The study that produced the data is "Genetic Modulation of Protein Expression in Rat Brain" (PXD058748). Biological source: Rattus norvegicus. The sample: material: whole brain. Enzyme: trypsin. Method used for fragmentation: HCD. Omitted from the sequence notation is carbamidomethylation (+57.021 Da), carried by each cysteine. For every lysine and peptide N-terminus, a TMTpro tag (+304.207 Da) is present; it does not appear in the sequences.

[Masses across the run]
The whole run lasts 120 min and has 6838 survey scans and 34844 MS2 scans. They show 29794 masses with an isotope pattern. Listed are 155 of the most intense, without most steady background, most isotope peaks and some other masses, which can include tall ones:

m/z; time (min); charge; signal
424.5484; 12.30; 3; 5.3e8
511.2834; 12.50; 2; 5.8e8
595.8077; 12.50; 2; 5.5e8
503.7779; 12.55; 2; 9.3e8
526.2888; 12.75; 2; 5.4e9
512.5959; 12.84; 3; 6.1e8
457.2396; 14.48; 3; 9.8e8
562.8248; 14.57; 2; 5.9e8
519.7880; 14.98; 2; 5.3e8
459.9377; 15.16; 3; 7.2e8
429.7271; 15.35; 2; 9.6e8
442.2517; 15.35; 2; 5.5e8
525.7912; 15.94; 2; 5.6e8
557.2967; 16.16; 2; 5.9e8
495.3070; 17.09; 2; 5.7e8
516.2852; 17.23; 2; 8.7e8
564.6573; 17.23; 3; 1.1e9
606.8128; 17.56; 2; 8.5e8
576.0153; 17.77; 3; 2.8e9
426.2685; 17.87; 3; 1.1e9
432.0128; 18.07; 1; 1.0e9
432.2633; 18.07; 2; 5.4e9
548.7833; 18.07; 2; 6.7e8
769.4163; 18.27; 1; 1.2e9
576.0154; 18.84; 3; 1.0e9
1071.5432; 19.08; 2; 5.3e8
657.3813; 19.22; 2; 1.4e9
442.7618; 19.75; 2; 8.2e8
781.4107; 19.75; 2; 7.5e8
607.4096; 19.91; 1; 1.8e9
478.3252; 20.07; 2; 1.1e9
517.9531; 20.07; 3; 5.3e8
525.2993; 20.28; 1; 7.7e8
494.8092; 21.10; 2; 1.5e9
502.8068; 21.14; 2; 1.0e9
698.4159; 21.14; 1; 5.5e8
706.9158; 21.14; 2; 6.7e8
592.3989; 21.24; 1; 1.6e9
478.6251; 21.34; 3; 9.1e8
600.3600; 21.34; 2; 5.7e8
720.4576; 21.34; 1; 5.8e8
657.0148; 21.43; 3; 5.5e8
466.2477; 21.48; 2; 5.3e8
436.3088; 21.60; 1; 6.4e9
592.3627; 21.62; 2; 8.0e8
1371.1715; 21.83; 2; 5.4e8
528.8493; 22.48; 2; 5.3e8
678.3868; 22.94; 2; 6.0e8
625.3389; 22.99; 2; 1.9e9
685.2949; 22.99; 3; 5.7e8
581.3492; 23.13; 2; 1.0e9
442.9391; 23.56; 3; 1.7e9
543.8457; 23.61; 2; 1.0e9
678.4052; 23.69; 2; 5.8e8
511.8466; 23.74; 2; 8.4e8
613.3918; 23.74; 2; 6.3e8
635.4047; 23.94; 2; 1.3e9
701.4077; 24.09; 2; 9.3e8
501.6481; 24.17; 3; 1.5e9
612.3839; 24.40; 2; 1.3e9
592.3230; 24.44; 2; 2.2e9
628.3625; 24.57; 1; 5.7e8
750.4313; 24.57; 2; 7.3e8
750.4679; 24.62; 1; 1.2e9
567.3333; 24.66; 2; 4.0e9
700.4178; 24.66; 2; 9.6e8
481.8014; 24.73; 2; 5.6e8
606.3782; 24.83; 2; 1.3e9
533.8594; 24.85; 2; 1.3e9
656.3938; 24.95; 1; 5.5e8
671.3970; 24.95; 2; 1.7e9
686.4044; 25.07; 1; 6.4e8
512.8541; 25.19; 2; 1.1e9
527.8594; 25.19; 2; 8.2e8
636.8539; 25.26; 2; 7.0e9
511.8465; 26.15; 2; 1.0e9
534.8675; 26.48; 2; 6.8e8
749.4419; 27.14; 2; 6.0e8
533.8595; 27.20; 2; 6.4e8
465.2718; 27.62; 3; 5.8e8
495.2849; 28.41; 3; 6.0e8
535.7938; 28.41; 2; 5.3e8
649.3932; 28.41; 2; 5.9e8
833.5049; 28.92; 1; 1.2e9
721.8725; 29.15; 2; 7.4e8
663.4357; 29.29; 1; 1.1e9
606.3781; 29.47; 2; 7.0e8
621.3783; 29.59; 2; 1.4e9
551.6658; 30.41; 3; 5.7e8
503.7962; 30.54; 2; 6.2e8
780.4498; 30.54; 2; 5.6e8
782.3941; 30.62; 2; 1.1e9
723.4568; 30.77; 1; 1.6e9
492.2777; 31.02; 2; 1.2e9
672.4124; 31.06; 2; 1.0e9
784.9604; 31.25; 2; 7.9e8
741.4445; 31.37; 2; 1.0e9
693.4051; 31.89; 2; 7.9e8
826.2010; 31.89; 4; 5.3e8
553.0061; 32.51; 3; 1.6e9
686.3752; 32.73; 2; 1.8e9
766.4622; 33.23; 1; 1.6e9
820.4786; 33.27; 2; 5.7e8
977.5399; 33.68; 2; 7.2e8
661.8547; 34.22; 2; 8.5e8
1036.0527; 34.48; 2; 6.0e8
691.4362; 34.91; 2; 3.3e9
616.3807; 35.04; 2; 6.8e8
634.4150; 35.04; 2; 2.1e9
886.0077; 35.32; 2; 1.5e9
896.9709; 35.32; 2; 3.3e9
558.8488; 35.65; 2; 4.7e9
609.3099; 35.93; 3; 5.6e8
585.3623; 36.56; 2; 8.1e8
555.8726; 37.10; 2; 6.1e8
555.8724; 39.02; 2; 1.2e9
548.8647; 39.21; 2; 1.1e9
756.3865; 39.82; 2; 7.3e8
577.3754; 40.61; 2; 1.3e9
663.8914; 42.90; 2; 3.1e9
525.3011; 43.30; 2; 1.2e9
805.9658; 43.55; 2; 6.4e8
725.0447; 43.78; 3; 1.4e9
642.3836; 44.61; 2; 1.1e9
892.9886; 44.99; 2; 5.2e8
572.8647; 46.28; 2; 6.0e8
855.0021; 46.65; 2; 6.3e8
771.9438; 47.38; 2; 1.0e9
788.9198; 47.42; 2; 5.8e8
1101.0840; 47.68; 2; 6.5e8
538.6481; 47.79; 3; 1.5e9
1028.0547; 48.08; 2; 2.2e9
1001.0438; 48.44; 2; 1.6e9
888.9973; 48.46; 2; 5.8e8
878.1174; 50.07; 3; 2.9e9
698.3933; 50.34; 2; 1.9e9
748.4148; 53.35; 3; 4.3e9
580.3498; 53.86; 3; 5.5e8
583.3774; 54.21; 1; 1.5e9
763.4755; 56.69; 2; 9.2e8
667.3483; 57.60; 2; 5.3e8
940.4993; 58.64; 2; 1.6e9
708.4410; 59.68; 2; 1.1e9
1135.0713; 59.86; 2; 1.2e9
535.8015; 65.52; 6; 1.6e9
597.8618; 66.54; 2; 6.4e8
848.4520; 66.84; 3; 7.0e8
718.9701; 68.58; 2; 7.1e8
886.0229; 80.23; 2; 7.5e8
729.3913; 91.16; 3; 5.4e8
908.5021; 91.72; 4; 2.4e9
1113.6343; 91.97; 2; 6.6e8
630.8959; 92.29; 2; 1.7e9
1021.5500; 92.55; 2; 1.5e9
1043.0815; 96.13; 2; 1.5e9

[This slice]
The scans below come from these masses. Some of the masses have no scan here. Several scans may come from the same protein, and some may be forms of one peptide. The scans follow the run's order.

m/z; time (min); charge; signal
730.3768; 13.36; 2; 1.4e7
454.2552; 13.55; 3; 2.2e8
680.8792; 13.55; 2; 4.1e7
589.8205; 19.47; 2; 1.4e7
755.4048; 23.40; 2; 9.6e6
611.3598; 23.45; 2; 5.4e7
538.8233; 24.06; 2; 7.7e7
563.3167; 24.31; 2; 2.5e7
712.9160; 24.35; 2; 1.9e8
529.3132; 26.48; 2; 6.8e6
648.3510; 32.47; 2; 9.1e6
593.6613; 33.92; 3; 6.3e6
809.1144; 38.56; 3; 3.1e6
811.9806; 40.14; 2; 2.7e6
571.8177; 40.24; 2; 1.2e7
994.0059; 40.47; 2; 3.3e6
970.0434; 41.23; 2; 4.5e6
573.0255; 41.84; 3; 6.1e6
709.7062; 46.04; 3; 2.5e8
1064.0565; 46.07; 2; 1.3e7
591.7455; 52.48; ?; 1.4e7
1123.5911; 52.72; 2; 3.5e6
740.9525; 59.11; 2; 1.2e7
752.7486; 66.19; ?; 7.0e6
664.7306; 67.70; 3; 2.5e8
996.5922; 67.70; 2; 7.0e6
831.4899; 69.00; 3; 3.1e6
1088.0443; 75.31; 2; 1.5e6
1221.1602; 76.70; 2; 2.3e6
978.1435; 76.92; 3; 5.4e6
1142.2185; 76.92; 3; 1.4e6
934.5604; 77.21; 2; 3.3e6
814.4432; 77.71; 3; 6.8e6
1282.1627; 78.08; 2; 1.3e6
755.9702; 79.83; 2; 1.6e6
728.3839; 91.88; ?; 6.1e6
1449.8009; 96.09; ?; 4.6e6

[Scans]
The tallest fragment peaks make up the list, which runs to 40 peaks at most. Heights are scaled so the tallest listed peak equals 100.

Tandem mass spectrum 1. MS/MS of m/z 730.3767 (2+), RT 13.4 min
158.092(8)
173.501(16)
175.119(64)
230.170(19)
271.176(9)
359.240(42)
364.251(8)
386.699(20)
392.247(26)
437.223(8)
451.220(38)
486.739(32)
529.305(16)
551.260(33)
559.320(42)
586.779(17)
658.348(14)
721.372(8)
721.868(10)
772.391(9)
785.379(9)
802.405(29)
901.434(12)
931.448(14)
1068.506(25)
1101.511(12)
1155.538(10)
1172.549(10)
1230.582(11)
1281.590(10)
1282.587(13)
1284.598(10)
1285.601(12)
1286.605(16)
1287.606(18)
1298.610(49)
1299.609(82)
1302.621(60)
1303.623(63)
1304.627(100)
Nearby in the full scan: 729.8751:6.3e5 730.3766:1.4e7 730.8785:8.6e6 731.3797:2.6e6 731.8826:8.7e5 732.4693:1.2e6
Fragment annotation: 175.119 -> y1 +R; 359.240 -> y3 +AL; 559.320 -> y5 +AE; 802.405 -> y7 +NE; 931.448 -> y8 +E; 1068.506 -> y9 +H; 392.247 -> b1 +S; 529.305 -> b2 +H; 658.348 -> b3 +E; 772.391 -> b4 +N; 901.434 -> b5 +E; 451.220 -> b5^2; 486.739 -> b6^2 +A; 1101.511 -> b7 +E; 551.260 -> b7^2; 1172.549 -> b8 +A; 586.779 -> b8^2; 158.092 -> y1-NH3; 271.176 -> y2-NH3; 785.379 -> y7-NH3; 364.251 -> a1; 721.372 -> prec-H2O^2; 721.868 -> prec-NH3^2
Candidate peptides: {"SHENEAEALR": "firm, 99%"}

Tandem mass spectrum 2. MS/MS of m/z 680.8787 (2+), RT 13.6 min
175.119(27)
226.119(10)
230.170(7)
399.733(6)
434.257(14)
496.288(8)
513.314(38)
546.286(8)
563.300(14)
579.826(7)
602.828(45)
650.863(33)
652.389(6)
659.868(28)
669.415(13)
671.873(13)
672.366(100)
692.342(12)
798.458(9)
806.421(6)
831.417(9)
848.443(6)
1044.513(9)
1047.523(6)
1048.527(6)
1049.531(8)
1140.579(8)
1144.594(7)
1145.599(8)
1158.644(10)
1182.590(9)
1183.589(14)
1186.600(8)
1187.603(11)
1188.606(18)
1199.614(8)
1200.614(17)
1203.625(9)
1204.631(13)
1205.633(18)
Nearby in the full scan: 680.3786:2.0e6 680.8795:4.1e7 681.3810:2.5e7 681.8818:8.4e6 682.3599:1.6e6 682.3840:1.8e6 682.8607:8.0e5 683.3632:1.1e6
Fragment annotation: 175.119 -> y1 +R; 513.314 -> y4 +PQI; 669.415 -> y5 +R; 798.458 -> y6 +E; 399.733 -> y6^2; 434.257 -> b1 +E; 563.300 -> b2 +E; 692.342 -> b3 +E; 848.443 -> b4 +R; 496.288 -> y4-NH3; 652.389 -> y5-NH3; 831.417 -> b4-NH3; 671.873 -> prec-H2O^2; 672.366 -> prec-NH3^2; 226.119 -> internal PQ
Candidate peptides: {"EEERPQIR": "firm, 99%"}

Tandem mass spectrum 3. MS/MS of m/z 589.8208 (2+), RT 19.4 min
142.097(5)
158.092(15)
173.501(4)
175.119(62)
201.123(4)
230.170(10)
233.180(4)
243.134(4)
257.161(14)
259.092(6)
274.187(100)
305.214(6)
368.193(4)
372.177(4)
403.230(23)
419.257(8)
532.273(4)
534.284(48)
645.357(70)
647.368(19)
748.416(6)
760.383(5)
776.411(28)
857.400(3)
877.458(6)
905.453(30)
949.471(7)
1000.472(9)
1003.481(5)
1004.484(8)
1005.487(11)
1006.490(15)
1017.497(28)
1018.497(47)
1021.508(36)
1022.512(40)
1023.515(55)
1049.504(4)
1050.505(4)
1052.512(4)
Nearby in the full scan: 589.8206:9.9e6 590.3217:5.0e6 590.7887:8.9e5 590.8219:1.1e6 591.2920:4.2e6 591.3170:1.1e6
Fragment annotation: 175.119 -> y1 +R; 274.187 -> y2 +V; 403.230 -> y3 +E; 532.273 -> y4 +E; 645.357 -> y5 +L; 760.383 -> y6 +D; 419.257 -> b1 +N; 534.284 -> b2 +D; 647.368 -> b3 +L; 776.411 -> b4 +E; 905.453 -> b5 +E; 158.092 -> y1-NH3; 257.161 -> y2-NH3; 748.416 -> a4; 877.458 -> a5; 243.134 -> internal LE; 259.092 -> internal EE; 372.177 -> internal LEE; 305.214 -> intact tag
Candidate peptides: {"NDLEEVR": "firm, 99%"}

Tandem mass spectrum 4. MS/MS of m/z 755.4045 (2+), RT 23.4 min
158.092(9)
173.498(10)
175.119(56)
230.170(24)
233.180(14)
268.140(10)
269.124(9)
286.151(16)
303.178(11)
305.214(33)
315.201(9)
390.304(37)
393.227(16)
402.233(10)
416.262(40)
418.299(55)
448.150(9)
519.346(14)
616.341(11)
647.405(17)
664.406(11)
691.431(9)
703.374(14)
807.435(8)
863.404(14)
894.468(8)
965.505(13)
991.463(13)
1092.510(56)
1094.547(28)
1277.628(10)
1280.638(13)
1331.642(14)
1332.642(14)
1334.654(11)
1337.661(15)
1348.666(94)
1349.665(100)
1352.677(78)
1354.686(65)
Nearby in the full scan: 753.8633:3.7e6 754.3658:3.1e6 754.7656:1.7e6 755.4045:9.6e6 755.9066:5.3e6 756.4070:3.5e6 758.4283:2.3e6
Fragment annotation: 175.119 -> y1 +R; 303.178 -> y2 +Q; 416.262 -> y3 +I; 616.341 -> y5 +AE; 703.374 -> y6 +S; 863.404 -> y7 +C; 991.463 -> y8 +Q; 1092.510 -> y9 +T; 418.299 -> b1 +I; 519.346 -> b2 +T; 647.405 -> b3 +Q; 807.435 -> b4 +C; 894.468 -> b5 +S; 965.505 -> b6 +A; 1094.547 -> b7 +E; 158.092 -> y1-NH3; 286.151 -> y2-NH3; 390.304 -> a1; 448.150 -> internal CSAE; 305.214 -> intact tag
Candidate peptides: {"ITQCSAEIQR": "firm, 99%"}

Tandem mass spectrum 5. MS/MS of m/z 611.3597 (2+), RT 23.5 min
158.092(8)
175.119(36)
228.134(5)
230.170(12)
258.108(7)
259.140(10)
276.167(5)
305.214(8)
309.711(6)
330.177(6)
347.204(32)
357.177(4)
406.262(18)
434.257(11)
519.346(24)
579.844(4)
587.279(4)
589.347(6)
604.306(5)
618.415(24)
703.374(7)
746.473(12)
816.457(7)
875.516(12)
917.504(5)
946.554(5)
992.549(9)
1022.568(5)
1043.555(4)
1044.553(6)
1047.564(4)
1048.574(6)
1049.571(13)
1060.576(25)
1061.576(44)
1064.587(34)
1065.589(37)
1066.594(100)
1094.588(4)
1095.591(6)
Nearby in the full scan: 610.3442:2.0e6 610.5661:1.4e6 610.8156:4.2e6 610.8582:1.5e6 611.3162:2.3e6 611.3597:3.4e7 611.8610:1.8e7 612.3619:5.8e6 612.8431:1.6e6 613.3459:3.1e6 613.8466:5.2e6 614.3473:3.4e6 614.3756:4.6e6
Fragment annotation: 175.119 -> y1 +R; 276.167 -> y2 +T; 347.204 -> y3 +A; 604.306 -> y5 +QE; 703.374 -> y6 +V; 816.457 -> y7 +I; 406.262 -> b1 +T; 519.346 -> b2 +I; 618.415 -> b3 +V; 746.473 -> b4 +Q; 875.516 -> b5 +E; 946.554 -> b6 +A; 158.092 -> y1-NH3; 259.140 -> y2-NH3; 330.177 -> y3-NH3; 587.279 -> y5-NH3; 357.177 -> internal VQE; 305.214 -> intact tag
Candidate peptides: {"TIVQEATR": "firm, 99%"}

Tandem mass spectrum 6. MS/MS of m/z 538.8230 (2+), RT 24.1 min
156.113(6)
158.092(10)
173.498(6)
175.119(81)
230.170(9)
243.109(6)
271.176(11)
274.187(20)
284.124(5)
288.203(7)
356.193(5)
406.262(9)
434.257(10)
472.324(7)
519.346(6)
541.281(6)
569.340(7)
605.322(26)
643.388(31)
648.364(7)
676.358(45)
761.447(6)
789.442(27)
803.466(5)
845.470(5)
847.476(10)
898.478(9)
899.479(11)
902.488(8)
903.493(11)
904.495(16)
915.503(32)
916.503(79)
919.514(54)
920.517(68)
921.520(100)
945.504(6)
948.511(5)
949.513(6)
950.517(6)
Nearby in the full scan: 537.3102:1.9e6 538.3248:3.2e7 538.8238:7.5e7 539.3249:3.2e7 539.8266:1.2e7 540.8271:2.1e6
Fragment annotation: 175.119 -> y1 +R; 288.203 -> y2 +I; 472.324 -> y4 +IA; 643.388 -> y6 +GN; 434.257 -> b1 +E; 605.322 -> b3 +GN; 789.442 -> b5 +IA; 158.092 -> y1-NH3; 271.176 -> y2-NH3; 569.340 -> y5-NH3; 406.262 -> a1; 761.447 -> a5; 356.193 -> internal GNIA
Candidate peptides: {"EGNIAIR": "speculative, 25%", "another sequence or form": "fair, 75%"}

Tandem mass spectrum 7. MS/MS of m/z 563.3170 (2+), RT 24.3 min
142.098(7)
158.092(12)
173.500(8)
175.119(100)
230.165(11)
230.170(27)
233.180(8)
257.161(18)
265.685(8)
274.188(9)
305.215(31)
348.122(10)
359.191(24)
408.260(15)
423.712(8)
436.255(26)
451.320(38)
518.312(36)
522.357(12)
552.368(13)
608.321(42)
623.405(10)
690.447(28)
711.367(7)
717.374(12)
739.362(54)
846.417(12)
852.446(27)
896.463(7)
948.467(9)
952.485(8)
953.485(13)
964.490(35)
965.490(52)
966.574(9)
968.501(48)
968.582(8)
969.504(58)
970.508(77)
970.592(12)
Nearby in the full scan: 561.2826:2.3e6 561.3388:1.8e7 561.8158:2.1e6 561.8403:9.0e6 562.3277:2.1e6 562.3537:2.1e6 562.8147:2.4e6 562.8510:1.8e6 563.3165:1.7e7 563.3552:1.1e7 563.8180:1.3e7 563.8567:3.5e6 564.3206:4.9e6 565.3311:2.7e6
Fragment annotation: 175.119 -> y1 +R; 274.188 -> y2 +V; 518.312 -> y4 +ML; 608.321 -> b3 +SSE; 739.362 -> b4 +M; 852.446 -> b5 +L; 158.092 -> y1-NH3; 257.161 -> y2-NH3; 711.367 -> a4; 348.122 -> internal SEM; 305.215 -> intact tag
Candidate peptides: {"SSEMLVR": "firm, 98%"}

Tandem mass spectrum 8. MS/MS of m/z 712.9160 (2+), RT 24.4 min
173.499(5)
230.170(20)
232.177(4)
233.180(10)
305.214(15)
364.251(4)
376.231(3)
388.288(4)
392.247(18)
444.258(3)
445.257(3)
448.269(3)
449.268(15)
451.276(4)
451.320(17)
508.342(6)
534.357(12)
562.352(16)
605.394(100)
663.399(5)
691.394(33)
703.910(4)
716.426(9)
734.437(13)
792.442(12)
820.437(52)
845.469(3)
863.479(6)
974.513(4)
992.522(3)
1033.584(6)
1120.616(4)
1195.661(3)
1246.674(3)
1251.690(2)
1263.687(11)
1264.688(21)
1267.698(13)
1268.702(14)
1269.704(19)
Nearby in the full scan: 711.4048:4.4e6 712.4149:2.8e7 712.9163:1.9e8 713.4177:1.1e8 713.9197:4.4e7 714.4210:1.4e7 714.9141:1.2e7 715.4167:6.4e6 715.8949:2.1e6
Fragment annotation: 451.320 -> y1 +K; 508.342 -> y2 +G; 605.394 -> y3 +P; 734.437 -> y4 +E; 863.479 -> y5 +E; 1033.584 -> y7 +GL; 392.247 -> b1 +S; 449.268 -> b2 +G; 562.352 -> b3 +L; 691.394 -> b4 +E; 820.437 -> b5 +E; 974.513 -> b7 +PG; 716.426 -> y4-H2O; 845.469 -> y5-H2O; 364.251 -> a1; 534.357 -> a3; 663.399 -> a4; 792.442 -> a5; 703.910 -> prec-H2O^2; 305.214 -> intact tag
Candidate peptides: {"SGLEEPGK": "firm, 99%"}

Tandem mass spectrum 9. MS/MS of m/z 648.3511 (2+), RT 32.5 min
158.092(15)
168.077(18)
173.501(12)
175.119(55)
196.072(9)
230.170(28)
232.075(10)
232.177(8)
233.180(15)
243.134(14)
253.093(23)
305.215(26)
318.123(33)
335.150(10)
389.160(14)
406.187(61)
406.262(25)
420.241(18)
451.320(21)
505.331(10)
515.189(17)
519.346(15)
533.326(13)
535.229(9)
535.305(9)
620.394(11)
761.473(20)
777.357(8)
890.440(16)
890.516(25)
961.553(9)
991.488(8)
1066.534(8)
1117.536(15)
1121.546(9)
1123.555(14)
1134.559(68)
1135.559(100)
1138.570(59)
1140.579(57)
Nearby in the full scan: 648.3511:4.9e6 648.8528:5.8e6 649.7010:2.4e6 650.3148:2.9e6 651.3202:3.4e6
Fragment annotation: 175.119 -> y1 +R; 335.150 -> y2 +C; 406.187 -> y3 +A; 535.229 -> y4 +E; 777.357 -> y6 +EI; 890.440 -> y7 +L; 406.262 -> b1 +T; 519.346 -> b2 +L; 761.473 -> b4 +EI; 890.516 -> b5 +E; 961.553 -> b6 +A; 158.092 -> y1-NH3; 318.123 -> y2-NH3; 389.160 -> y3-NH3; 620.394 -> a3; 305.215 -> intact tag
Candidate peptides: {"TLEIEACR": "firm, 99%"}

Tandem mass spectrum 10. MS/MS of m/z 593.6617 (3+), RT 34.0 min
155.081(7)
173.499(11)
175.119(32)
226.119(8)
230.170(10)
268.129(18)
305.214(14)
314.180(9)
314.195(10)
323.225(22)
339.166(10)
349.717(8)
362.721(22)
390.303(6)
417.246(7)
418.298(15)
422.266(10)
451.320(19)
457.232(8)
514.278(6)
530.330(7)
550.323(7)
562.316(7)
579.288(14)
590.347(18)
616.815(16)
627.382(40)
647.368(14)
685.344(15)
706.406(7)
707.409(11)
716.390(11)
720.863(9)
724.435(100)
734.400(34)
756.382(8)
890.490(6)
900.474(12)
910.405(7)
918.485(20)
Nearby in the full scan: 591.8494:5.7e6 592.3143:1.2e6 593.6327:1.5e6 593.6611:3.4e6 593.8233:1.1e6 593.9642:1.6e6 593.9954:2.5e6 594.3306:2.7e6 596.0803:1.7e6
Fragment annotation: 175.119 -> y1 +R; 417.246 -> y3 +LE; 530.330 -> y4 +I; 627.382 -> y5 +P; 314.195 -> y5^2; 724.435 -> y6 +P; 362.721 -> y6^2; 418.298 -> b1 +I; 590.347 -> b3 +GD; 647.368 -> b4 +G; 734.400 -> b5 +S; 918.485 -> b7 +PS; 707.409 -> y6-NH3; 716.390 -> b5-H2O; 900.474 -> b7-H2O; 390.303 -> a1; 706.406 -> a5; 890.490 -> a7; 550.323 -> internal PPILE; 305.214 -> intact tag
Candidate peptides: {"IGDGSPSHPPILER": "firm, 99%"}

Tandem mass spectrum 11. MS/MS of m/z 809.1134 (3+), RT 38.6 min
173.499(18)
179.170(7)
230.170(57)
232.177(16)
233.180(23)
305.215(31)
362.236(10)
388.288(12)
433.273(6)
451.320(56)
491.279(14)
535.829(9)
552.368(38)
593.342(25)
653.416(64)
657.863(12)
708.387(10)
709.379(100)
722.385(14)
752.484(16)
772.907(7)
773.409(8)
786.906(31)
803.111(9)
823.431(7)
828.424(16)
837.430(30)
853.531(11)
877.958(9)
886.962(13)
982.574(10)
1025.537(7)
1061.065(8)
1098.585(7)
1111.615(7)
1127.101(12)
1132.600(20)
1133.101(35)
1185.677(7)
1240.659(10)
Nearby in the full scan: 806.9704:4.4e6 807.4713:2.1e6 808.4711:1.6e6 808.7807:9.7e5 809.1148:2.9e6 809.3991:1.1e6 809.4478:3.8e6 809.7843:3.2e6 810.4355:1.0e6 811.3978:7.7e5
Fragment annotation: 451.320 -> y1 +K; 552.368 -> y2 +T; 653.416 -> y3 +T; 752.484 -> y4 +V; 853.531 -> y5 +T; 982.574 -> y6 +E; 1111.615 -> y7 +E; 1240.659 -> y8 +E; 362.236 -> b1 +G; 491.279 -> b2 +E; 535.829 -> b4^2 +FK; 1185.677 -> b5 +D; 593.342 -> b5^2; 657.863 -> b6^2 +E; 722.385 -> b7^2 +E; 786.906 -> b8^2 +E; 837.430 -> b9^2 +T; 886.962 -> b10^2 +V; 828.424 -> b9-H2O^2; 877.958 -> b10-H2O^2; 803.111 -> prec-H2O^3; 305.215 -> intact tag
Candidate peptides: {"GEFKDEEETVTTK": "firm, 99%"}

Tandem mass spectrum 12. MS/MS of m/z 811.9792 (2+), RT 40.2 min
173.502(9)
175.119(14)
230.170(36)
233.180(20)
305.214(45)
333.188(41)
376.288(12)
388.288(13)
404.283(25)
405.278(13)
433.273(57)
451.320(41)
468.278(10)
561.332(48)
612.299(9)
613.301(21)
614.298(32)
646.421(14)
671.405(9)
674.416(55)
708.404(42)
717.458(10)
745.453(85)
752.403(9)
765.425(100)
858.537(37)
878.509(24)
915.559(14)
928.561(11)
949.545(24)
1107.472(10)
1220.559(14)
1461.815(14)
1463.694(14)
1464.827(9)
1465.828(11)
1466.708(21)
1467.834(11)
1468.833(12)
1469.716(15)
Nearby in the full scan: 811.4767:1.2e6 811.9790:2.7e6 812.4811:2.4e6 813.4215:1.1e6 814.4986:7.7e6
Fragment annotation: 451.320 -> y1 +K; 708.404 -> y3 +PC; 765.425 -> y4 +G; 878.509 -> y5 +I; 949.545 -> y6 +A; 433.273 -> b1 +Q; 561.332 -> b2 +Q; 674.416 -> b3 +L; 745.453 -> b4 +A; 858.537 -> b5 +I; 915.559 -> b6 +G; 405.278 -> a1; 646.421 -> a3; 717.458 -> a4; 305.214 -> intact tag
Candidate peptides: {"QQLAIGPCK": "firm, 99%"}

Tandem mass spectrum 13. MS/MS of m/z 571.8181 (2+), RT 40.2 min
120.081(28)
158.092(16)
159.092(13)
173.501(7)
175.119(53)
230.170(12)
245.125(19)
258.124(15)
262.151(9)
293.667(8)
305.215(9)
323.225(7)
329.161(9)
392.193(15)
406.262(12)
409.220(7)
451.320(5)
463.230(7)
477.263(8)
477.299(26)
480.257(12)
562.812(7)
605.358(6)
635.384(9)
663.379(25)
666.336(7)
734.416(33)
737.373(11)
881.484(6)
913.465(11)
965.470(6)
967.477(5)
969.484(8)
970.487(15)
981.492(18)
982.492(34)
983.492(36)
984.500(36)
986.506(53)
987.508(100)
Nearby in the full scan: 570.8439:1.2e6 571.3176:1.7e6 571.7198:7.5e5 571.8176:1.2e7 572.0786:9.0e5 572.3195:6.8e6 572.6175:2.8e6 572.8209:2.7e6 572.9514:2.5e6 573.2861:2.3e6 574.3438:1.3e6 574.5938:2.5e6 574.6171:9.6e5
Fragment annotation: 175.119 -> y1 +R; 262.151 -> y2 +S; 409.220 -> y3 +F; 480.257 -> y4 +A; 666.336 -> y5 +W; 737.373 -> y6 +A; 406.262 -> b1 +T; 477.299 -> b2 +A; 663.379 -> b3 +W; 734.416 -> b4 +A; 881.484 -> b5 +F; 158.092 -> y1-NH3; 245.125 -> y2-NH3; 392.193 -> y3-NH3; 463.230 -> y4-NH3; 635.384 -> a3; 562.812 -> prec-H2O^2; 258.124 -> internal AW; 329.161 -> internal AWA; 120.081 -> immonium F; 159.092 -> immonium W; 305.215 -> intact tag
Candidate peptides: {"TAWAFSR": "firm, 99%"}

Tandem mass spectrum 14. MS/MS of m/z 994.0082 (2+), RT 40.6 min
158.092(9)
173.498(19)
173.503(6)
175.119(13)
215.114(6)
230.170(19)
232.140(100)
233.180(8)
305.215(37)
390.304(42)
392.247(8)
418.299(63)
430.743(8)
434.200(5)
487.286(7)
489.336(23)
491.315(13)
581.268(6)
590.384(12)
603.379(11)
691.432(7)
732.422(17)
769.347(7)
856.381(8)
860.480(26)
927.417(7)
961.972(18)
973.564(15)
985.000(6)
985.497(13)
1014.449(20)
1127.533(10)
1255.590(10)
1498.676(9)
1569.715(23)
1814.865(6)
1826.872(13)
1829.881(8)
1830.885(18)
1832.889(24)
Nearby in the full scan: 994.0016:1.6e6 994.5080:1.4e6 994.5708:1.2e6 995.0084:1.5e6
Fragment annotation: 175.119 -> y1 +R; 232.140 -> y2 +G; 434.200 -> y4 +SD; 581.268 -> y5 +F; 769.347 -> y7 +ST; 856.381 -> y8 +S; 927.417 -> y9 +A; 1014.449 -> y10 +S; 1127.533 -> y11 +I; 1255.590 -> y12 +Q; 1498.676 -> y14 +NE; 1569.715 -> y15 +A; 418.299 -> b1 +I; 489.336 -> b2 +A; 603.379 -> b3 +N; 732.422 -> b4 +E; 860.480 -> b5 +Q; 973.564 -> b6 +I; 158.092 -> y1-NH3; 215.114 -> y2-NH3; 390.304 -> a1; 985.000 -> prec-H2O^2; 985.497 -> prec-NH3^2; 305.215 -> intact tag
Candidate peptides: {"IANEQISASSTFSDGR": "firm, 99%"}

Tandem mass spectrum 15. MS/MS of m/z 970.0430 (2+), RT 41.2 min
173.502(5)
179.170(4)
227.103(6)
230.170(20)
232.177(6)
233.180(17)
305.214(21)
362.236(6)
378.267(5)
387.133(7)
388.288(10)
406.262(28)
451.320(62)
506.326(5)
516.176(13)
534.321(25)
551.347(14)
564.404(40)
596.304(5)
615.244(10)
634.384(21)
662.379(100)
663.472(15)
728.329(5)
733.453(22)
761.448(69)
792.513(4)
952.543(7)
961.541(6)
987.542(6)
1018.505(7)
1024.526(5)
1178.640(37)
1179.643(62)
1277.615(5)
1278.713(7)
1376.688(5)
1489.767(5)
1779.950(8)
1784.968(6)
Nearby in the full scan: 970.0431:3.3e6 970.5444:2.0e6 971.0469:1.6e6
Fragment annotation: 451.320 -> y1 +K; 564.404 -> y2 +L; 663.472 -> y3 +V; 792.513 -> y4 +E; 952.543 -> y5 +C; 1178.640 -> y7 +PE; 406.262 -> b1 +T; 534.321 -> b2 +Q; 662.379 -> b3 +Q; 761.448 -> b4 +V; 987.542 -> b6 +PE; 378.267 -> a1; 506.326 -> a2; 634.384 -> a3; 733.453 -> a4; 227.103 -> internal PE; 387.133 -> internal PEC; 516.176 -> internal PECE; 615.244 -> internal PECEV; 728.329 -> internal PECEVL; 305.214 -> intact tag
Candidate peptides: {"TQQVPECEVLK": "firm, 99%"}

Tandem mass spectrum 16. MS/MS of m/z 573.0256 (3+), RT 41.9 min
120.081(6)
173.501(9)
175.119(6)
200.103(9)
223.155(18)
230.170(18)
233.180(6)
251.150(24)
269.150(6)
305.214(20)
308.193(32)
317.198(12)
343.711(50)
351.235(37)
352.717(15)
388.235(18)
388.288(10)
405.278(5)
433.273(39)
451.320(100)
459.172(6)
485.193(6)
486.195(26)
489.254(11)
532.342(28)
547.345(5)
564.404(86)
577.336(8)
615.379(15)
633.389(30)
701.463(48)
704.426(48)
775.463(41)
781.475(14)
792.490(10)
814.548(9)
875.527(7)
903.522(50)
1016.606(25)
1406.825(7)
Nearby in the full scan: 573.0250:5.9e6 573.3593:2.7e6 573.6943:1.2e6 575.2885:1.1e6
Fragment annotation: 451.320 -> y1 +K; 564.404 -> y2 +L; 701.463 -> y3 +H; 351.235 -> y3^2; 814.548 -> y4 +L; 433.273 -> b1 +Q; 532.342 -> b2 +V; 633.389 -> b3 +T; 704.426 -> b4 +A; 775.463 -> b5 +A; 903.522 -> b6 +Q; 1016.606 -> b7 +L; 577.336 -> b8^2 +H; 615.379 -> b3-H2O; 405.278 -> a1; 875.527 -> a6; 200.103 -> internal AQ; 223.155 -> internal LH-CO; 251.150 -> internal LH; 305.214 -> intact tag
Candidate peptides: {"QVTAAQLHLK": "firm, 99%"}

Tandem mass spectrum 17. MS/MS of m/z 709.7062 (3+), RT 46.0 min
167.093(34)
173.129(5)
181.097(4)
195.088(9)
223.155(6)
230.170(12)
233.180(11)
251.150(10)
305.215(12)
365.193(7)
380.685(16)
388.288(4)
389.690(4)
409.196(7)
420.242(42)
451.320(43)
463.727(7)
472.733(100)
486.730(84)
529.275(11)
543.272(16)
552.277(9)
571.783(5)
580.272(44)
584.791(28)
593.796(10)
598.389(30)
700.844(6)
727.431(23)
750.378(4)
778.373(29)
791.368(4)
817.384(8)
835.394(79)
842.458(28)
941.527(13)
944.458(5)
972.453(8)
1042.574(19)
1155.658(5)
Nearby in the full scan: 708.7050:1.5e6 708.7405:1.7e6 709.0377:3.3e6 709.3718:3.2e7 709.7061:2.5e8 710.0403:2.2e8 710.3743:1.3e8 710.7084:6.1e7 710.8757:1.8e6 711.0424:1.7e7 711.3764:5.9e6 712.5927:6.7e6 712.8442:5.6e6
Fragment annotation: 451.320 -> y1 +K; 598.389 -> y2 +F; 727.431 -> y3 +E; 842.458 -> y4 +D; 941.527 -> y5 +V; 1042.574 -> y6 +T; 1155.658 -> y7 +L; 420.242 -> b1 +D; 580.272 -> b2 +C; 778.373 -> b4 +PT; 835.394 -> b5 +G; 972.453 -> b6 +H; 486.730 -> b6^2; 543.272 -> b7^2 +L; 593.796 -> b8^2 +T; 700.844 -> b10^2 +VD; 817.384 -> b5-H2O; 584.791 -> b8-H2O^2; 552.277 -> a2; 750.378 -> a4; 944.458 -> a6; 167.093 -> internal GH-CO; 195.088 -> internal GH; 223.155 -> internal HL-CO; 251.150 -> internal HL; 305.215 -> intact tag
Candidate peptides: {"DCPTGHLTVDEFK": "firm, 99%"}

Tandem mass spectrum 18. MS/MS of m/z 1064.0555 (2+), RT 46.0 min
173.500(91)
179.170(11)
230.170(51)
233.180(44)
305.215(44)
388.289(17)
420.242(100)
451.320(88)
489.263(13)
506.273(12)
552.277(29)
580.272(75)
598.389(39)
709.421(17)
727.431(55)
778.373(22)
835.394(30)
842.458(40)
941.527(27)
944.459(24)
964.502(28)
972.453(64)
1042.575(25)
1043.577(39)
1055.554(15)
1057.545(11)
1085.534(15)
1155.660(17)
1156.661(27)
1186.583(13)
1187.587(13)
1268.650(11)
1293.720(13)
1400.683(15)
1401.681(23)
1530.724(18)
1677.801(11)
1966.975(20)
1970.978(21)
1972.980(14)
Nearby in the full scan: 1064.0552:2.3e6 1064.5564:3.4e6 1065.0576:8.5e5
Same neutral mass as scan 17, in a different charge state and at about the same time. The peaks in common include that scan's b6, y1, y2, y3, y4, y5, y6 and y7.
Fragment annotation: 451.320 -> y1 +K; 598.389 -> y2 +F; 727.431 -> y3 +E; 842.458 -> y4 +D; 941.527 -> y5 +V; 1042.575 -> y6 +T; 1155.660 -> y7 +L; 420.242 -> b1 +D; 580.272 -> b2 +C; 778.373 -> b4 +PT; 835.394 -> b5 +G; 972.453 -> b6 +H; 1085.534 -> b7 +L; 1186.583 -> b8 +T; 1400.683 -> b10 +VD; 709.421 -> y3-H2O; 552.277 -> a2; 944.459 -> a6; 1057.545 -> a7; 506.273 -> internal PTGHL; 305.215 -> intact tag; 1187.587 -> b8 iso1; 1401.681 -> b10 iso1
Candidate peptides: {"DCPTGHLTVDEFK": "firm, 99%"}

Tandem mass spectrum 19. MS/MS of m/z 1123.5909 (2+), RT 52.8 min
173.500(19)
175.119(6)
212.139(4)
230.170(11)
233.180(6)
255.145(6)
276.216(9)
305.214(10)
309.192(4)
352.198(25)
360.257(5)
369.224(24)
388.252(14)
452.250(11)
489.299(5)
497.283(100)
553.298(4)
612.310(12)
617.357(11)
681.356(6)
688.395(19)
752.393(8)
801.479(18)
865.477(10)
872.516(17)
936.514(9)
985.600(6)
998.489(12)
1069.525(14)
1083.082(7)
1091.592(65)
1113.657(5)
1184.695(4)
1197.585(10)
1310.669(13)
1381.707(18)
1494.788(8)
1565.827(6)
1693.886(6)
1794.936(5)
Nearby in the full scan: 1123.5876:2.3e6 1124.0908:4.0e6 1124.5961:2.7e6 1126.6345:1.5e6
Fragment annotation: 175.119 -> y1 +R; 369.224 -> y3 +PP; 497.283 -> y5 +GA; 612.310 -> y6 +D; 998.489 -> y10; 1069.525 -> y11 +A; 1197.585 -> y12 +Q; 1310.669 -> y13 +L; 1381.707 -> y14 +A; 1494.788 -> y15 +L; 1565.827 -> y16 +A; 1693.886 -> y17 +Q; 1794.936 -> y18 +T; 452.250 -> b1 +M[+15.9949]; 553.298 -> b2 +T; 681.356 -> b3 +Q; 752.393 -> b4 +A; 865.477 -> b5 +L; 936.514 -> b6 +A; 255.145 -> y2-NH3; 352.198 -> y3-NH3; 489.299 -> b2-CH4SO; 617.357 -> b3-CH4SO; 688.395 -> b4-CH4SO; 801.479 -> b5-CH4SO; 872.516 -> b6-CH4SO; 985.600 -> b7-CH4SO; 1113.657 -> b8-CH4SO; 1184.695 -> b9-CH4SO; 1091.592 -> prec-CH4SO^2; 305.214 -> intact tag
Candidate peptides: {"M[+15.9949]TQALALQAGSLEDGAPPR": "firm, 99%"}

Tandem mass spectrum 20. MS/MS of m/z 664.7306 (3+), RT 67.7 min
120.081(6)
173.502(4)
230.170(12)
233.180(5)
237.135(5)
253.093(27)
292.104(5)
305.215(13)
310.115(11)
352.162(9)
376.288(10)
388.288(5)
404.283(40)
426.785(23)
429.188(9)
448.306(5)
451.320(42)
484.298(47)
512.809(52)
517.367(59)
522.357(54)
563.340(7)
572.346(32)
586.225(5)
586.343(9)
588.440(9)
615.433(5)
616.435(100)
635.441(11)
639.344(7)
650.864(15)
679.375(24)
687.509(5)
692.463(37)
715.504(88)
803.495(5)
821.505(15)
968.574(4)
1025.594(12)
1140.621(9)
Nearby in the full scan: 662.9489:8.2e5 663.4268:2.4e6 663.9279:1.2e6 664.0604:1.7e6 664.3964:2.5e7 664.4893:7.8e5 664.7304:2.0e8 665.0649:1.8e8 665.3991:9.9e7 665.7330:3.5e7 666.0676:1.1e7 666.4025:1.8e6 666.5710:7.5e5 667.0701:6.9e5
Fragment annotation: 451.320 -> y1 +K; 522.357 -> y2 +A; 635.441 -> y3 +L; 692.463 -> y4 +G; 821.505 -> y5 +E; 968.574 -> y6 +F; 1025.594 -> y7 +G; 1140.621 -> y8 +D; 639.344 -> y9^2 +H; 404.283 -> b1 +V; 517.367 -> b2 +L; 616.435 -> b3 +V; 715.504 -> b4 +V; 426.785 -> b5^2 +H; 484.298 -> b6^2 +D; 512.809 -> b7^2 +G; 586.343 -> b8^2 +F; 650.864 -> b9^2 +E; 679.375 -> b10^2 +G; 803.495 -> y5-H2O; 376.288 -> a1; 588.440 -> a3; 687.509 -> a4; 237.135 -> internal VH; 253.093 -> internal HD; 310.115 -> internal HDG; 352.162 -> internal VHD; 120.081 -> immonium F; 305.215 -> intact tag
Candidate peptides: {"VLVVHDGFEGLAK": "firm, 99%"}

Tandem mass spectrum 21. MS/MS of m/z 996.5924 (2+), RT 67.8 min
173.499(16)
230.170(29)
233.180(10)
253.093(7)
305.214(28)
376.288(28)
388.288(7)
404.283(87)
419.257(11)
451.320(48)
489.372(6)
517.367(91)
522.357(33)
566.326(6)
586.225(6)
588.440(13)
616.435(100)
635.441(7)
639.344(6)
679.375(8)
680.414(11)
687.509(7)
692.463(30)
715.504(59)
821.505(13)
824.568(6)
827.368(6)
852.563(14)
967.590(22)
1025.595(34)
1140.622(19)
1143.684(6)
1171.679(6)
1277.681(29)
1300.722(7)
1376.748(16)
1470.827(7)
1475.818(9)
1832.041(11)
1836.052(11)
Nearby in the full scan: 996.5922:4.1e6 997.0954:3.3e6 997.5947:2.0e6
Same neutral mass as scan 20, at another charge and at about the same time. The peaks in common include scan 20's y1, y2, y3, y4, y5, y7, y8 and y9^2.
Fragment annotation: 451.320 -> y1 +K; 522.357 -> y2 +A; 635.441 -> y3 +L; 692.463 -> y4 +G; 821.505 -> y5 +E; 1025.595 -> y7 +GF; 1140.622 -> y8 +D; 1277.681 -> y9 +H; 639.344 -> y9^2; 1376.748 -> y10 +V; 1475.818 -> y11 +V; 404.283 -> b1 +V; 517.367 -> b2 +L; 616.435 -> b3 +V; 715.504 -> b4 +V; 852.563 -> b5 +H; 967.590 -> b6 +D; 1171.679 -> b8 +GF; 1300.722 -> b9 +E; 679.375 -> b10^2 +G; 1470.827 -> b11 +L; 376.288 -> a1; 489.372 -> a2; 588.440 -> a3; 687.509 -> a4; 824.568 -> a5; 1143.684 -> a8; 253.093 -> internal HD; 305.214 -> intact tag
Candidate peptides: {"VLVVHDGFEGLAK": "firm, 99%"}

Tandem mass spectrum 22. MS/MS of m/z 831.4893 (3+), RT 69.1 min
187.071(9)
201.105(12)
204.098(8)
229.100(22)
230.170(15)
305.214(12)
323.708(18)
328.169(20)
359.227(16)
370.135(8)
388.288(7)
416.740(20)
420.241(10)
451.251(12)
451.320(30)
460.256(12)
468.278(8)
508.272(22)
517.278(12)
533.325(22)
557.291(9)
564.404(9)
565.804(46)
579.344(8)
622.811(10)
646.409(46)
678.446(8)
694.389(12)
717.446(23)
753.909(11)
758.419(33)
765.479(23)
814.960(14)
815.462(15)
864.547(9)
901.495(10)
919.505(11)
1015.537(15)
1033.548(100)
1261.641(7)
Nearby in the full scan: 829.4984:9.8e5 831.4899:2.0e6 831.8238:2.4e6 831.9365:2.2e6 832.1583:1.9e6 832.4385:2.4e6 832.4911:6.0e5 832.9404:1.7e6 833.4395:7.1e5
Fragment annotation: 451.320 -> y1 +K; 564.404 -> y2 +L; 678.446 -> y3 +N; 765.479 -> y4 +S; 864.547 -> y5 +V; 468.278 -> b1 +Y; 579.344 -> b4^2 +KQE; 694.389 -> b6^2 +TE; 758.419 -> b7^2 +Q; 814.960 -> b8^2 +L; 305.214 -> intact tag; 815.462 -> b8^2 iso1
Candidate peptides: {"YKQETEQLVSNLK": "firm, 99%"}

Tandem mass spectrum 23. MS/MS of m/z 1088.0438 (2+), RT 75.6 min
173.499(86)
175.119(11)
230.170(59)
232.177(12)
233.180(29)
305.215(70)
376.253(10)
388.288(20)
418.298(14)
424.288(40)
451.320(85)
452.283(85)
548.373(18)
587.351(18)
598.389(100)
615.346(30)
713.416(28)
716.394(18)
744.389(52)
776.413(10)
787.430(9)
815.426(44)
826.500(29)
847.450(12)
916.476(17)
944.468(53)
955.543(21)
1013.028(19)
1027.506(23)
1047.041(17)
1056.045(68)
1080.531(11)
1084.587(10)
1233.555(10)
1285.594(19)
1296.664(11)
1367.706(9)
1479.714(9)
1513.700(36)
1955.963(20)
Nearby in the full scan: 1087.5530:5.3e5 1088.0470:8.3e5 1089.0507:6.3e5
Fragment annotation: 451.320 -> y1 +K; 598.389 -> y2 +F; 713.416 -> y3 +D; 826.500 -> y4 +L; 955.543 -> y5 +E; 1084.587 -> y6 +E; 452.283 -> b1 +F; 615.346 -> b2 +Y; 744.389 -> b3 +E; 815.426 -> b4 +A; 944.468 -> b5 +E; 1296.664 -> y8-CH4SO; 1367.706 -> y9-CH4SO; 1027.506 -> b6-CH4SO; 1285.594 -> b8-CH4SO; 1513.700 -> b10-CH4SO; 424.288 -> a1; 587.351 -> a2; 716.394 -> a3; 787.430 -> a4; 916.476 -> a5; 1056.045 -> prec-CH4SO^2; 305.215 -> intact tag
Candidate peptides: {"FYEAEM[+15.9949]EELDFK": "firm, 99%"}

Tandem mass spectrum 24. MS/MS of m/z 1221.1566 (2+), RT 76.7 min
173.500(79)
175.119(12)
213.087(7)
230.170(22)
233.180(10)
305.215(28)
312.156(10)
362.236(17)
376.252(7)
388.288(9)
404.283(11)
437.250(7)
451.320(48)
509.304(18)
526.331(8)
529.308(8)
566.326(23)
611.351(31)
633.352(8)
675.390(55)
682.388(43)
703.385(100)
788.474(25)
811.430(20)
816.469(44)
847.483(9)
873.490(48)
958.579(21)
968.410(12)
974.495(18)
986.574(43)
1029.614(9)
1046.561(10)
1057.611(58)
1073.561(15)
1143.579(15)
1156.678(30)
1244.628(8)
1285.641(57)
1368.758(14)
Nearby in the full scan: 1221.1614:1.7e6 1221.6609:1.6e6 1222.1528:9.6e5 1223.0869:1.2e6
Fragment annotation: 451.320 -> y1 +K; 611.351 -> y2 +C; 682.388 -> y3 +A; 811.430 -> y4 +E; 974.495 -> y5 +Y; 1073.561 -> y6 +V; 1285.641 -> y8 +PD; 362.236 -> b1 +G; 509.304 -> b2 +F; 566.326 -> b3 +G; 703.385 -> b4 +H; 816.469 -> b5 +I; 873.490 -> b6 +G; 986.574 -> b7 +I; 1057.611 -> b8 +A; 529.308 -> b8^2; 1156.678 -> b9 +V; 1368.758 -> b11 +PD; 675.390 -> a4; 788.474 -> a5; 958.579 -> a7; 1029.614 -> a8; 213.087 -> internal PD; 312.156 -> internal VPD; 305.215 -> intact tag
Candidate peptides: {"GFGHIGIAVPDVYEACK": "firm, 99%"}

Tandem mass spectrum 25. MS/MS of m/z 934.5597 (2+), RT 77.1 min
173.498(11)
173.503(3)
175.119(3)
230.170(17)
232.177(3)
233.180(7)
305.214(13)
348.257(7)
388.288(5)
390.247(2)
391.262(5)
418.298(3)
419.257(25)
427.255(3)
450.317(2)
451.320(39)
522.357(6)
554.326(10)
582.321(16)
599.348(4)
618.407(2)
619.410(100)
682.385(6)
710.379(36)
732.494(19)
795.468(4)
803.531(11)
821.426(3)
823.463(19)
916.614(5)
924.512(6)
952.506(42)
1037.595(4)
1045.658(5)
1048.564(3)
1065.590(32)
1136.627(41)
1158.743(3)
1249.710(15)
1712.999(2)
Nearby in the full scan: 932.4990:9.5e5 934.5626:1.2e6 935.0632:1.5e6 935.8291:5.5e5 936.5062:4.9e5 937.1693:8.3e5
Fragment annotation: 451.320 -> y1 +K; 522.357 -> y2 +A; 619.410 -> y3 +P; 732.494 -> y4 +L; 803.531 -> y5 +A; 916.614 -> y6 +L; 1045.658 -> y7 +E; 1158.743 -> y8 +L; 419.257 -> b1 +N; 582.321 -> b2 +Y; 710.379 -> b3 +Q; 823.463 -> b4 +L; 952.506 -> b5 +E; 1065.590 -> b6 +L; 1136.627 -> b7 +A; 1249.710 -> b8 +L; 1048.564 -> b6-NH3; 391.262 -> a1; 554.326 -> a2; 682.385 -> a3; 795.468 -> a4; 924.512 -> a5; 1037.595 -> a6; 427.255 -> internal LELA; 305.214 -> intact tag
Candidate peptides: {"NYQLELALPAK": "firm, 99%"}

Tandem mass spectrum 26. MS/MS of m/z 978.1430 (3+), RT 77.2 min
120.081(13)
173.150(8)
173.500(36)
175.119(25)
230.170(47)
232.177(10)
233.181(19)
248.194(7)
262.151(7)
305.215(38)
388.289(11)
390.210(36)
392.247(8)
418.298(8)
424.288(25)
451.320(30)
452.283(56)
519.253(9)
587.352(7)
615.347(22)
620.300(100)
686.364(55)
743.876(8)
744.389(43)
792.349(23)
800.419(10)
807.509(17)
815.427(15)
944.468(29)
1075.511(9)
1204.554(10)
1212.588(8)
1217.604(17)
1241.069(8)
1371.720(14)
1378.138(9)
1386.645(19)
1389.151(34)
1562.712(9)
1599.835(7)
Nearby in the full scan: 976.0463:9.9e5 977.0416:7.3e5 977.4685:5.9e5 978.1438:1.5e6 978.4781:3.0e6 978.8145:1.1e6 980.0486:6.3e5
Compared with scan 23, this peptide measures about 757.33 Da heavier. Shared peaks include that scan's b1, b2, b3, b4 and b5.
Fragment annotation: 175.119 -> y1 +R; 262.151 -> y2 +S; 390.210 -> y3 +Q; 519.253 -> y4 +E; 620.300 -> y5 +T; 792.349 -> y7 +GD; 1371.720 -> y9 +FK; 686.364 -> y9^2; 743.876 -> y10^2 +D; 1599.835 -> y11 +L; 800.419 -> y11^2; 1241.069 -> y18^2; 452.283 -> b1 +F; 615.347 -> b2 +Y; 744.389 -> b3 +E; 815.427 -> b4 +A; 944.468 -> b5 +E; 1075.511 -> b6 +M; 1204.554 -> b7 +E; 424.288 -> a1; 587.352 -> a2; 120.081 -> immonium F; 305.215 -> intact tag
Candidate peptides: {"FYEAEMEELDFKGDTEQSR": "firm, 99%"}

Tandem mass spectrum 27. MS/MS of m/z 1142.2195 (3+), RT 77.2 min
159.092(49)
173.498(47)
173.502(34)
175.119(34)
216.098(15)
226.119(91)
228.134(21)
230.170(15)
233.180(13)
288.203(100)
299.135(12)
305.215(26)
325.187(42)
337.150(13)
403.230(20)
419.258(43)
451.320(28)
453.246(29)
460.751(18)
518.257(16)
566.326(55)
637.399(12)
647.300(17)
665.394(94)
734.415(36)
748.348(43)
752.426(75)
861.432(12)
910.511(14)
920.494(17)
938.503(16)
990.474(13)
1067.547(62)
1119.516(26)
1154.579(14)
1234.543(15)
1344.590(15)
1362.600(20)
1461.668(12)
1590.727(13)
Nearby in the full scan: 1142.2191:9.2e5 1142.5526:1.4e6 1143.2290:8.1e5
Fragment annotation: 175.119 -> y1 +R; 288.203 -> y2 +L; 403.230 -> y3 +D; 518.257 -> y4 +D; 647.300 -> y5 +E; 748.348 -> y6 +T; 861.432 -> y7 +I; 990.474 -> y8 +E; 1119.516 -> y9 +E; 1234.543 -> y10 +D; 1362.600 -> y11 +Q; 1461.668 -> y12 +V; 419.258 -> b1 +N; 566.326 -> b2 +F; 665.394 -> b3 +V; 752.426 -> b4 +S; 938.503 -> b5 +W; 1067.547 -> b6 +E; 1154.579 -> b7 +S; 1344.590 -> y11-H2O; 734.415 -> b4-H2O; 920.494 -> b5-H2O; 637.399 -> a3; 910.511 -> a5; 216.098 -> internal SQ; 226.119 -> internal QP; 228.134 -> internal QV; 325.187 -> internal PQV; 453.246 -> internal QPQV; 159.092 -> immonium W; 305.215 -> intact tag
Candidate peptides: {"NFVSWESQTQPQVQVQDEEITEDDLR": "firm, 99%"}

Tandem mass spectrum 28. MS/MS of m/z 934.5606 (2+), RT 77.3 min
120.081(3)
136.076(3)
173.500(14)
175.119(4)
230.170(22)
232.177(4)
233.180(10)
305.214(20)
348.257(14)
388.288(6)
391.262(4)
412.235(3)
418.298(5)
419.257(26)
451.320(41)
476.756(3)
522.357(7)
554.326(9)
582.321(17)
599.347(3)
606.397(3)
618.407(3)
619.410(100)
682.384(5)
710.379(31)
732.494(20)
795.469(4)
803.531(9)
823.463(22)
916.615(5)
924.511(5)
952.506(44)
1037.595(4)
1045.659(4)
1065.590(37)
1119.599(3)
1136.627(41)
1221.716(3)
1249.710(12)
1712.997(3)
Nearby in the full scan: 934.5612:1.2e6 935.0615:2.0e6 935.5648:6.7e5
The same precursor as scan 25 and at about the same time. Shared peaks include that scan's b8, y1, y2, y3, y4, y5, y6 and y7.
Fragment annotation: 451.320 -> y1 +K; 522.357 -> y2 +A; 619.410 -> y3 +P; 732.494 -> y4 +L; 803.531 -> y5 +A; 916.615 -> y6 +L; 1045.659 -> y7 +E; 419.257 -> b1 +N; 582.321 -> b2 +Y; 710.379 -> b3 +Q; 823.463 -> b4 +L; 952.506 -> b5 +E; 1065.590 -> b6 +L; 1136.627 -> b7 +A; 1249.710 -> b8 +L; 1119.599 -> b7-NH3; 391.262 -> a1; 554.326 -> a2; 682.384 -> a3; 795.469 -> a4; 924.511 -> a5; 1037.595 -> a6; 1221.716 -> a8; 136.076 -> immonium Y; 305.214 -> intact tag
Candidate peptides: {"NYQLELALPAK": "firm, 99%"}

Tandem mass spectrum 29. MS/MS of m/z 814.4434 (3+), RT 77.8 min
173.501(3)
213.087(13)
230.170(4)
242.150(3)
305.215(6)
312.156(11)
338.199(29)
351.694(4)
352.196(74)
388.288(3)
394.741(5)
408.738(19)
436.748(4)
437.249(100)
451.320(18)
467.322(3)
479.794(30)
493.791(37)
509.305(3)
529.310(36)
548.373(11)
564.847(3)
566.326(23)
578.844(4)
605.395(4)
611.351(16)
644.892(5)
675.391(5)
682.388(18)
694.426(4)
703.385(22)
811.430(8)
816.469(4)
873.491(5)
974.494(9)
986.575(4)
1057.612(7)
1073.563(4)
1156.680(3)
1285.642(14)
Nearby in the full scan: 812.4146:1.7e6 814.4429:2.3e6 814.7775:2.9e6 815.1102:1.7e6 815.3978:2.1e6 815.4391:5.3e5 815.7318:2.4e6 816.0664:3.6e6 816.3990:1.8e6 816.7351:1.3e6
The same neutral mass as scan 24, in a different charge state. Shared peaks include scan 24's b9, y1, y2, y3, y4, y5, y6 and y8.
Fragment annotation: 451.320 -> y1 +K; 611.351 -> y2 +C; 682.388 -> y3 +A; 811.430 -> y4 +E; 974.494 -> y5 +Y; 1073.563 -> y6 +V; 1285.642 -> y8 +PD; 509.305 -> b2 +GF; 566.326 -> b3 +G; 703.385 -> b4 +H; 352.196 -> b4^2; 816.469 -> b5 +I; 408.738 -> b5^2; 873.491 -> b6 +G; 437.249 -> b6^2; 986.575 -> b7 +I; 493.791 -> b7^2; 1057.612 -> b8 +A; 529.310 -> b8^2; 1156.680 -> b9 +V; 578.844 -> b9^2; 675.391 -> a4; 213.087 -> internal PD; 242.150 -> internal GIA; 312.156 -> internal VPD; 305.215 -> intact tag
Candidate peptides: {"GFGHIGIAVPDVYEACK": "firm, 99%"}

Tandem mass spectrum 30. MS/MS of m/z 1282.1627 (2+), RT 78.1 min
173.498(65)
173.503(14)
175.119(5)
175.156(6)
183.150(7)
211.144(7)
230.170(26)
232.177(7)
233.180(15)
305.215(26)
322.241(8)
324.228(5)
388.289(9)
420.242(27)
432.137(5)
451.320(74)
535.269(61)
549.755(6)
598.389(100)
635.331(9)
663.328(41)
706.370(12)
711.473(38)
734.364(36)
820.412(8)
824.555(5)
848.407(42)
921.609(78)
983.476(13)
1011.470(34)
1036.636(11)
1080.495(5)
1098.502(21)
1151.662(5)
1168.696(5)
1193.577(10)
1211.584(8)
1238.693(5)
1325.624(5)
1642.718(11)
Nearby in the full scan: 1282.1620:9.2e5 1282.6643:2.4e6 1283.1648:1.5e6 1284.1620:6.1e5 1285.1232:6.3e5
Fragment annotation: 451.320 -> y1 +K; 598.389 -> y2 +F; 711.473 -> y3 +I; 824.555 -> y4 +L; 921.609 -> y5 +P; 1036.636 -> y6 +D; 1151.662 -> y7 +D; 1238.693 -> y8 +S; 420.242 -> b1 +D; 535.269 -> b2 +D; 663.328 -> b3 +Q; 734.364 -> b4 +A; 848.407 -> b5 +N; 1011.470 -> b6 +Y; 1098.502 -> b7 +S; 1211.584 -> b8 +L; 1325.624 -> b9 +N; 1642.718 -> b12 +SDD; 1080.495 -> b7-H2O; 1193.577 -> b8-H2O; 635.331 -> a3; 706.370 -> a4; 820.412 -> a5; 983.476 -> a6; 183.150 -> internal PL-CO; 211.144 -> internal PL; 324.228 -> internal PLI; 432.137 -> internal NSDD; 305.215 -> intact tag
Candidate peptides: {"DDQANYSLNSDDPLIFK": "firm, 99%"}

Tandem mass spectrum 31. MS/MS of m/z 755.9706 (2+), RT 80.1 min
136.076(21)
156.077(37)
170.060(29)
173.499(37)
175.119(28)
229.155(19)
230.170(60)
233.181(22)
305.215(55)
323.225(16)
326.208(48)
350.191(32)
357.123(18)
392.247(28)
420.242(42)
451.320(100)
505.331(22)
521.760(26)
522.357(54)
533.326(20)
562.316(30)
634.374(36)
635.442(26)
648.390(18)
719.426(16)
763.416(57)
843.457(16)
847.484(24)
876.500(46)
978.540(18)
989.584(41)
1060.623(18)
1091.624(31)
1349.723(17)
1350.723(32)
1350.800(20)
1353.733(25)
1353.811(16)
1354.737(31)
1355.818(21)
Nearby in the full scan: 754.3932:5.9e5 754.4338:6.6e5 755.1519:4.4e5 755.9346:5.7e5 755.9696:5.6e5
Fragment annotation: 451.320 -> y1 +K; 522.357 -> y2 +A; 635.442 -> y3 +L; 634.374 -> b3 +TDL; 763.416 -> b4 +E; 876.500 -> b5 +L; 989.584 -> b6 +L; 1060.623 -> b7 +A; 505.331 -> y2-NH3; 305.215 -> intact tag
Candidate peptides: {"TDLELLAK": "fair, 70%", "another sequence or form": "speculative, 30%"}

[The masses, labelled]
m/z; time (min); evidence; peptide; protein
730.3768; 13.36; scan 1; SHENEAEALR; Myo5a
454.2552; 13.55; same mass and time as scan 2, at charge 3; EEERPQIR; a variant or close relative of Myo5a
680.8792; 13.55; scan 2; EEERPQIR; a variant or close relative of Myo5a
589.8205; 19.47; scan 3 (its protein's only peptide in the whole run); NDLEEVR; Ppp1r16a (rests on one peptide)
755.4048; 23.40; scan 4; ITQCSAEIQR; Stx7
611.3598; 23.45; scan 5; TIVQEATR; Aldh4a1
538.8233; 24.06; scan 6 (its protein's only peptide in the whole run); EGNIAIR (only a guess); Acsm5, if the peptide is right (rests on one peptide)
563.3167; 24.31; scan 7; SSEMLVR; Klc2
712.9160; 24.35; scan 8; SGLEEPGK; Ppfia3
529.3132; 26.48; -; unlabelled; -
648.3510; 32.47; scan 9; TLEIEACR; Nefl
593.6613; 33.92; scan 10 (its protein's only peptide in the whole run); IGDGSPSHPPILER; Sdk2 (rests on one peptide)
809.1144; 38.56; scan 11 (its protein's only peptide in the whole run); GEFKDEEETVTTK; Clint1 (rests on one peptide)
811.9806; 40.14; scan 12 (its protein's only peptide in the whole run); QQLAIGPCK; Agap3 (rests on one peptide)
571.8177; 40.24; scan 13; TAWAFSR; Glo1
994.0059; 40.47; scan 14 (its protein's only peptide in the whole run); IANEQISASSTFSDGR; Nrp2 (rests on one peptide)
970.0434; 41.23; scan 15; TQQVPECEVLK; Epb41l3
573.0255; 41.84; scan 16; QVTAAQLHLK; Mrpl13
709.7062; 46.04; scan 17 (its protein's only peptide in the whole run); DCPTGHLTVDEFK; Hpcal1 (rests on one peptide)
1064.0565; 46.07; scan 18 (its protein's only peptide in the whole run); DCPTGHLTVDEFK; Hpcal1 (rests on one peptide)
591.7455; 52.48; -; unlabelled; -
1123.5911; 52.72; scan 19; M[+15.9949]TQALALQAGSLEDGAPPR; Ppfia3
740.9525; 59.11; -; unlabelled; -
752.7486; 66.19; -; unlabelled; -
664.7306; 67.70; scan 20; VLVVHDGFEGLAK; Pfkm
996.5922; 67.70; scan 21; VLVVHDGFEGLAK; Pfkm
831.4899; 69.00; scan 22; YKQETEQLVSNLK; Myo5a
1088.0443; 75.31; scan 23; FYEAEM[+15.9949]EELDFK; Serpinb6a
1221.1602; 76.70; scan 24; GFGHIGIAVPDVYEACK; Glo1
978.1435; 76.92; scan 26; FYEAEMEELDFKGDTEQSR; Serpinb6a
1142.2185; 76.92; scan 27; NFVSWESQTQPQVQVQDEEITEDDLR; Stx7
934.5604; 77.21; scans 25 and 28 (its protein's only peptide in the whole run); NYQLELALPAK; Rig1 (rests on one peptide)
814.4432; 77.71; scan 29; GFGHIGIAVPDVYEACK; Glo1
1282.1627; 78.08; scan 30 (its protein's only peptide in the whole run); DDQANYSLNSDDPLIFK; Ada (rests on one peptide)
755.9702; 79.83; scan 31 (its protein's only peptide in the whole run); TDLELLAK (uncertain); Ppef2, if the peptide is right (rests on one peptide)
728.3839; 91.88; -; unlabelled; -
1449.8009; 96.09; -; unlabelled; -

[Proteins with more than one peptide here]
- Scans 1, 2 and 22: 3 peptides of Unconventional myosin-Va (Myo5a, Q9QYF3) or of its close relatives.
- Scans 4 and 27: 2 peptides of Syntaxin-7 (Stx7, O70257). These scans cover residues 25-34 and 141-166 of its 261 residues.
- Scans 8 and 19: 2 peptides of Liprin-alpha-3 (Ppfia3, Q91Z79). These scans cover residues 207-214 and 725-743 of its 1192 residues.
- Scans 13, 24 and 29: 2 peptides of Lactoylglutathione lyase (Glo1, Q6P7Q4). These scans cover residues 89-95 and 124-140 of its 184 residues.
- Scans 23 and 26: 2 peptides of Serpin B6 (Serpinb6a, A0ABK0LM84). These scans cover residues 179-197 of its 443 residues.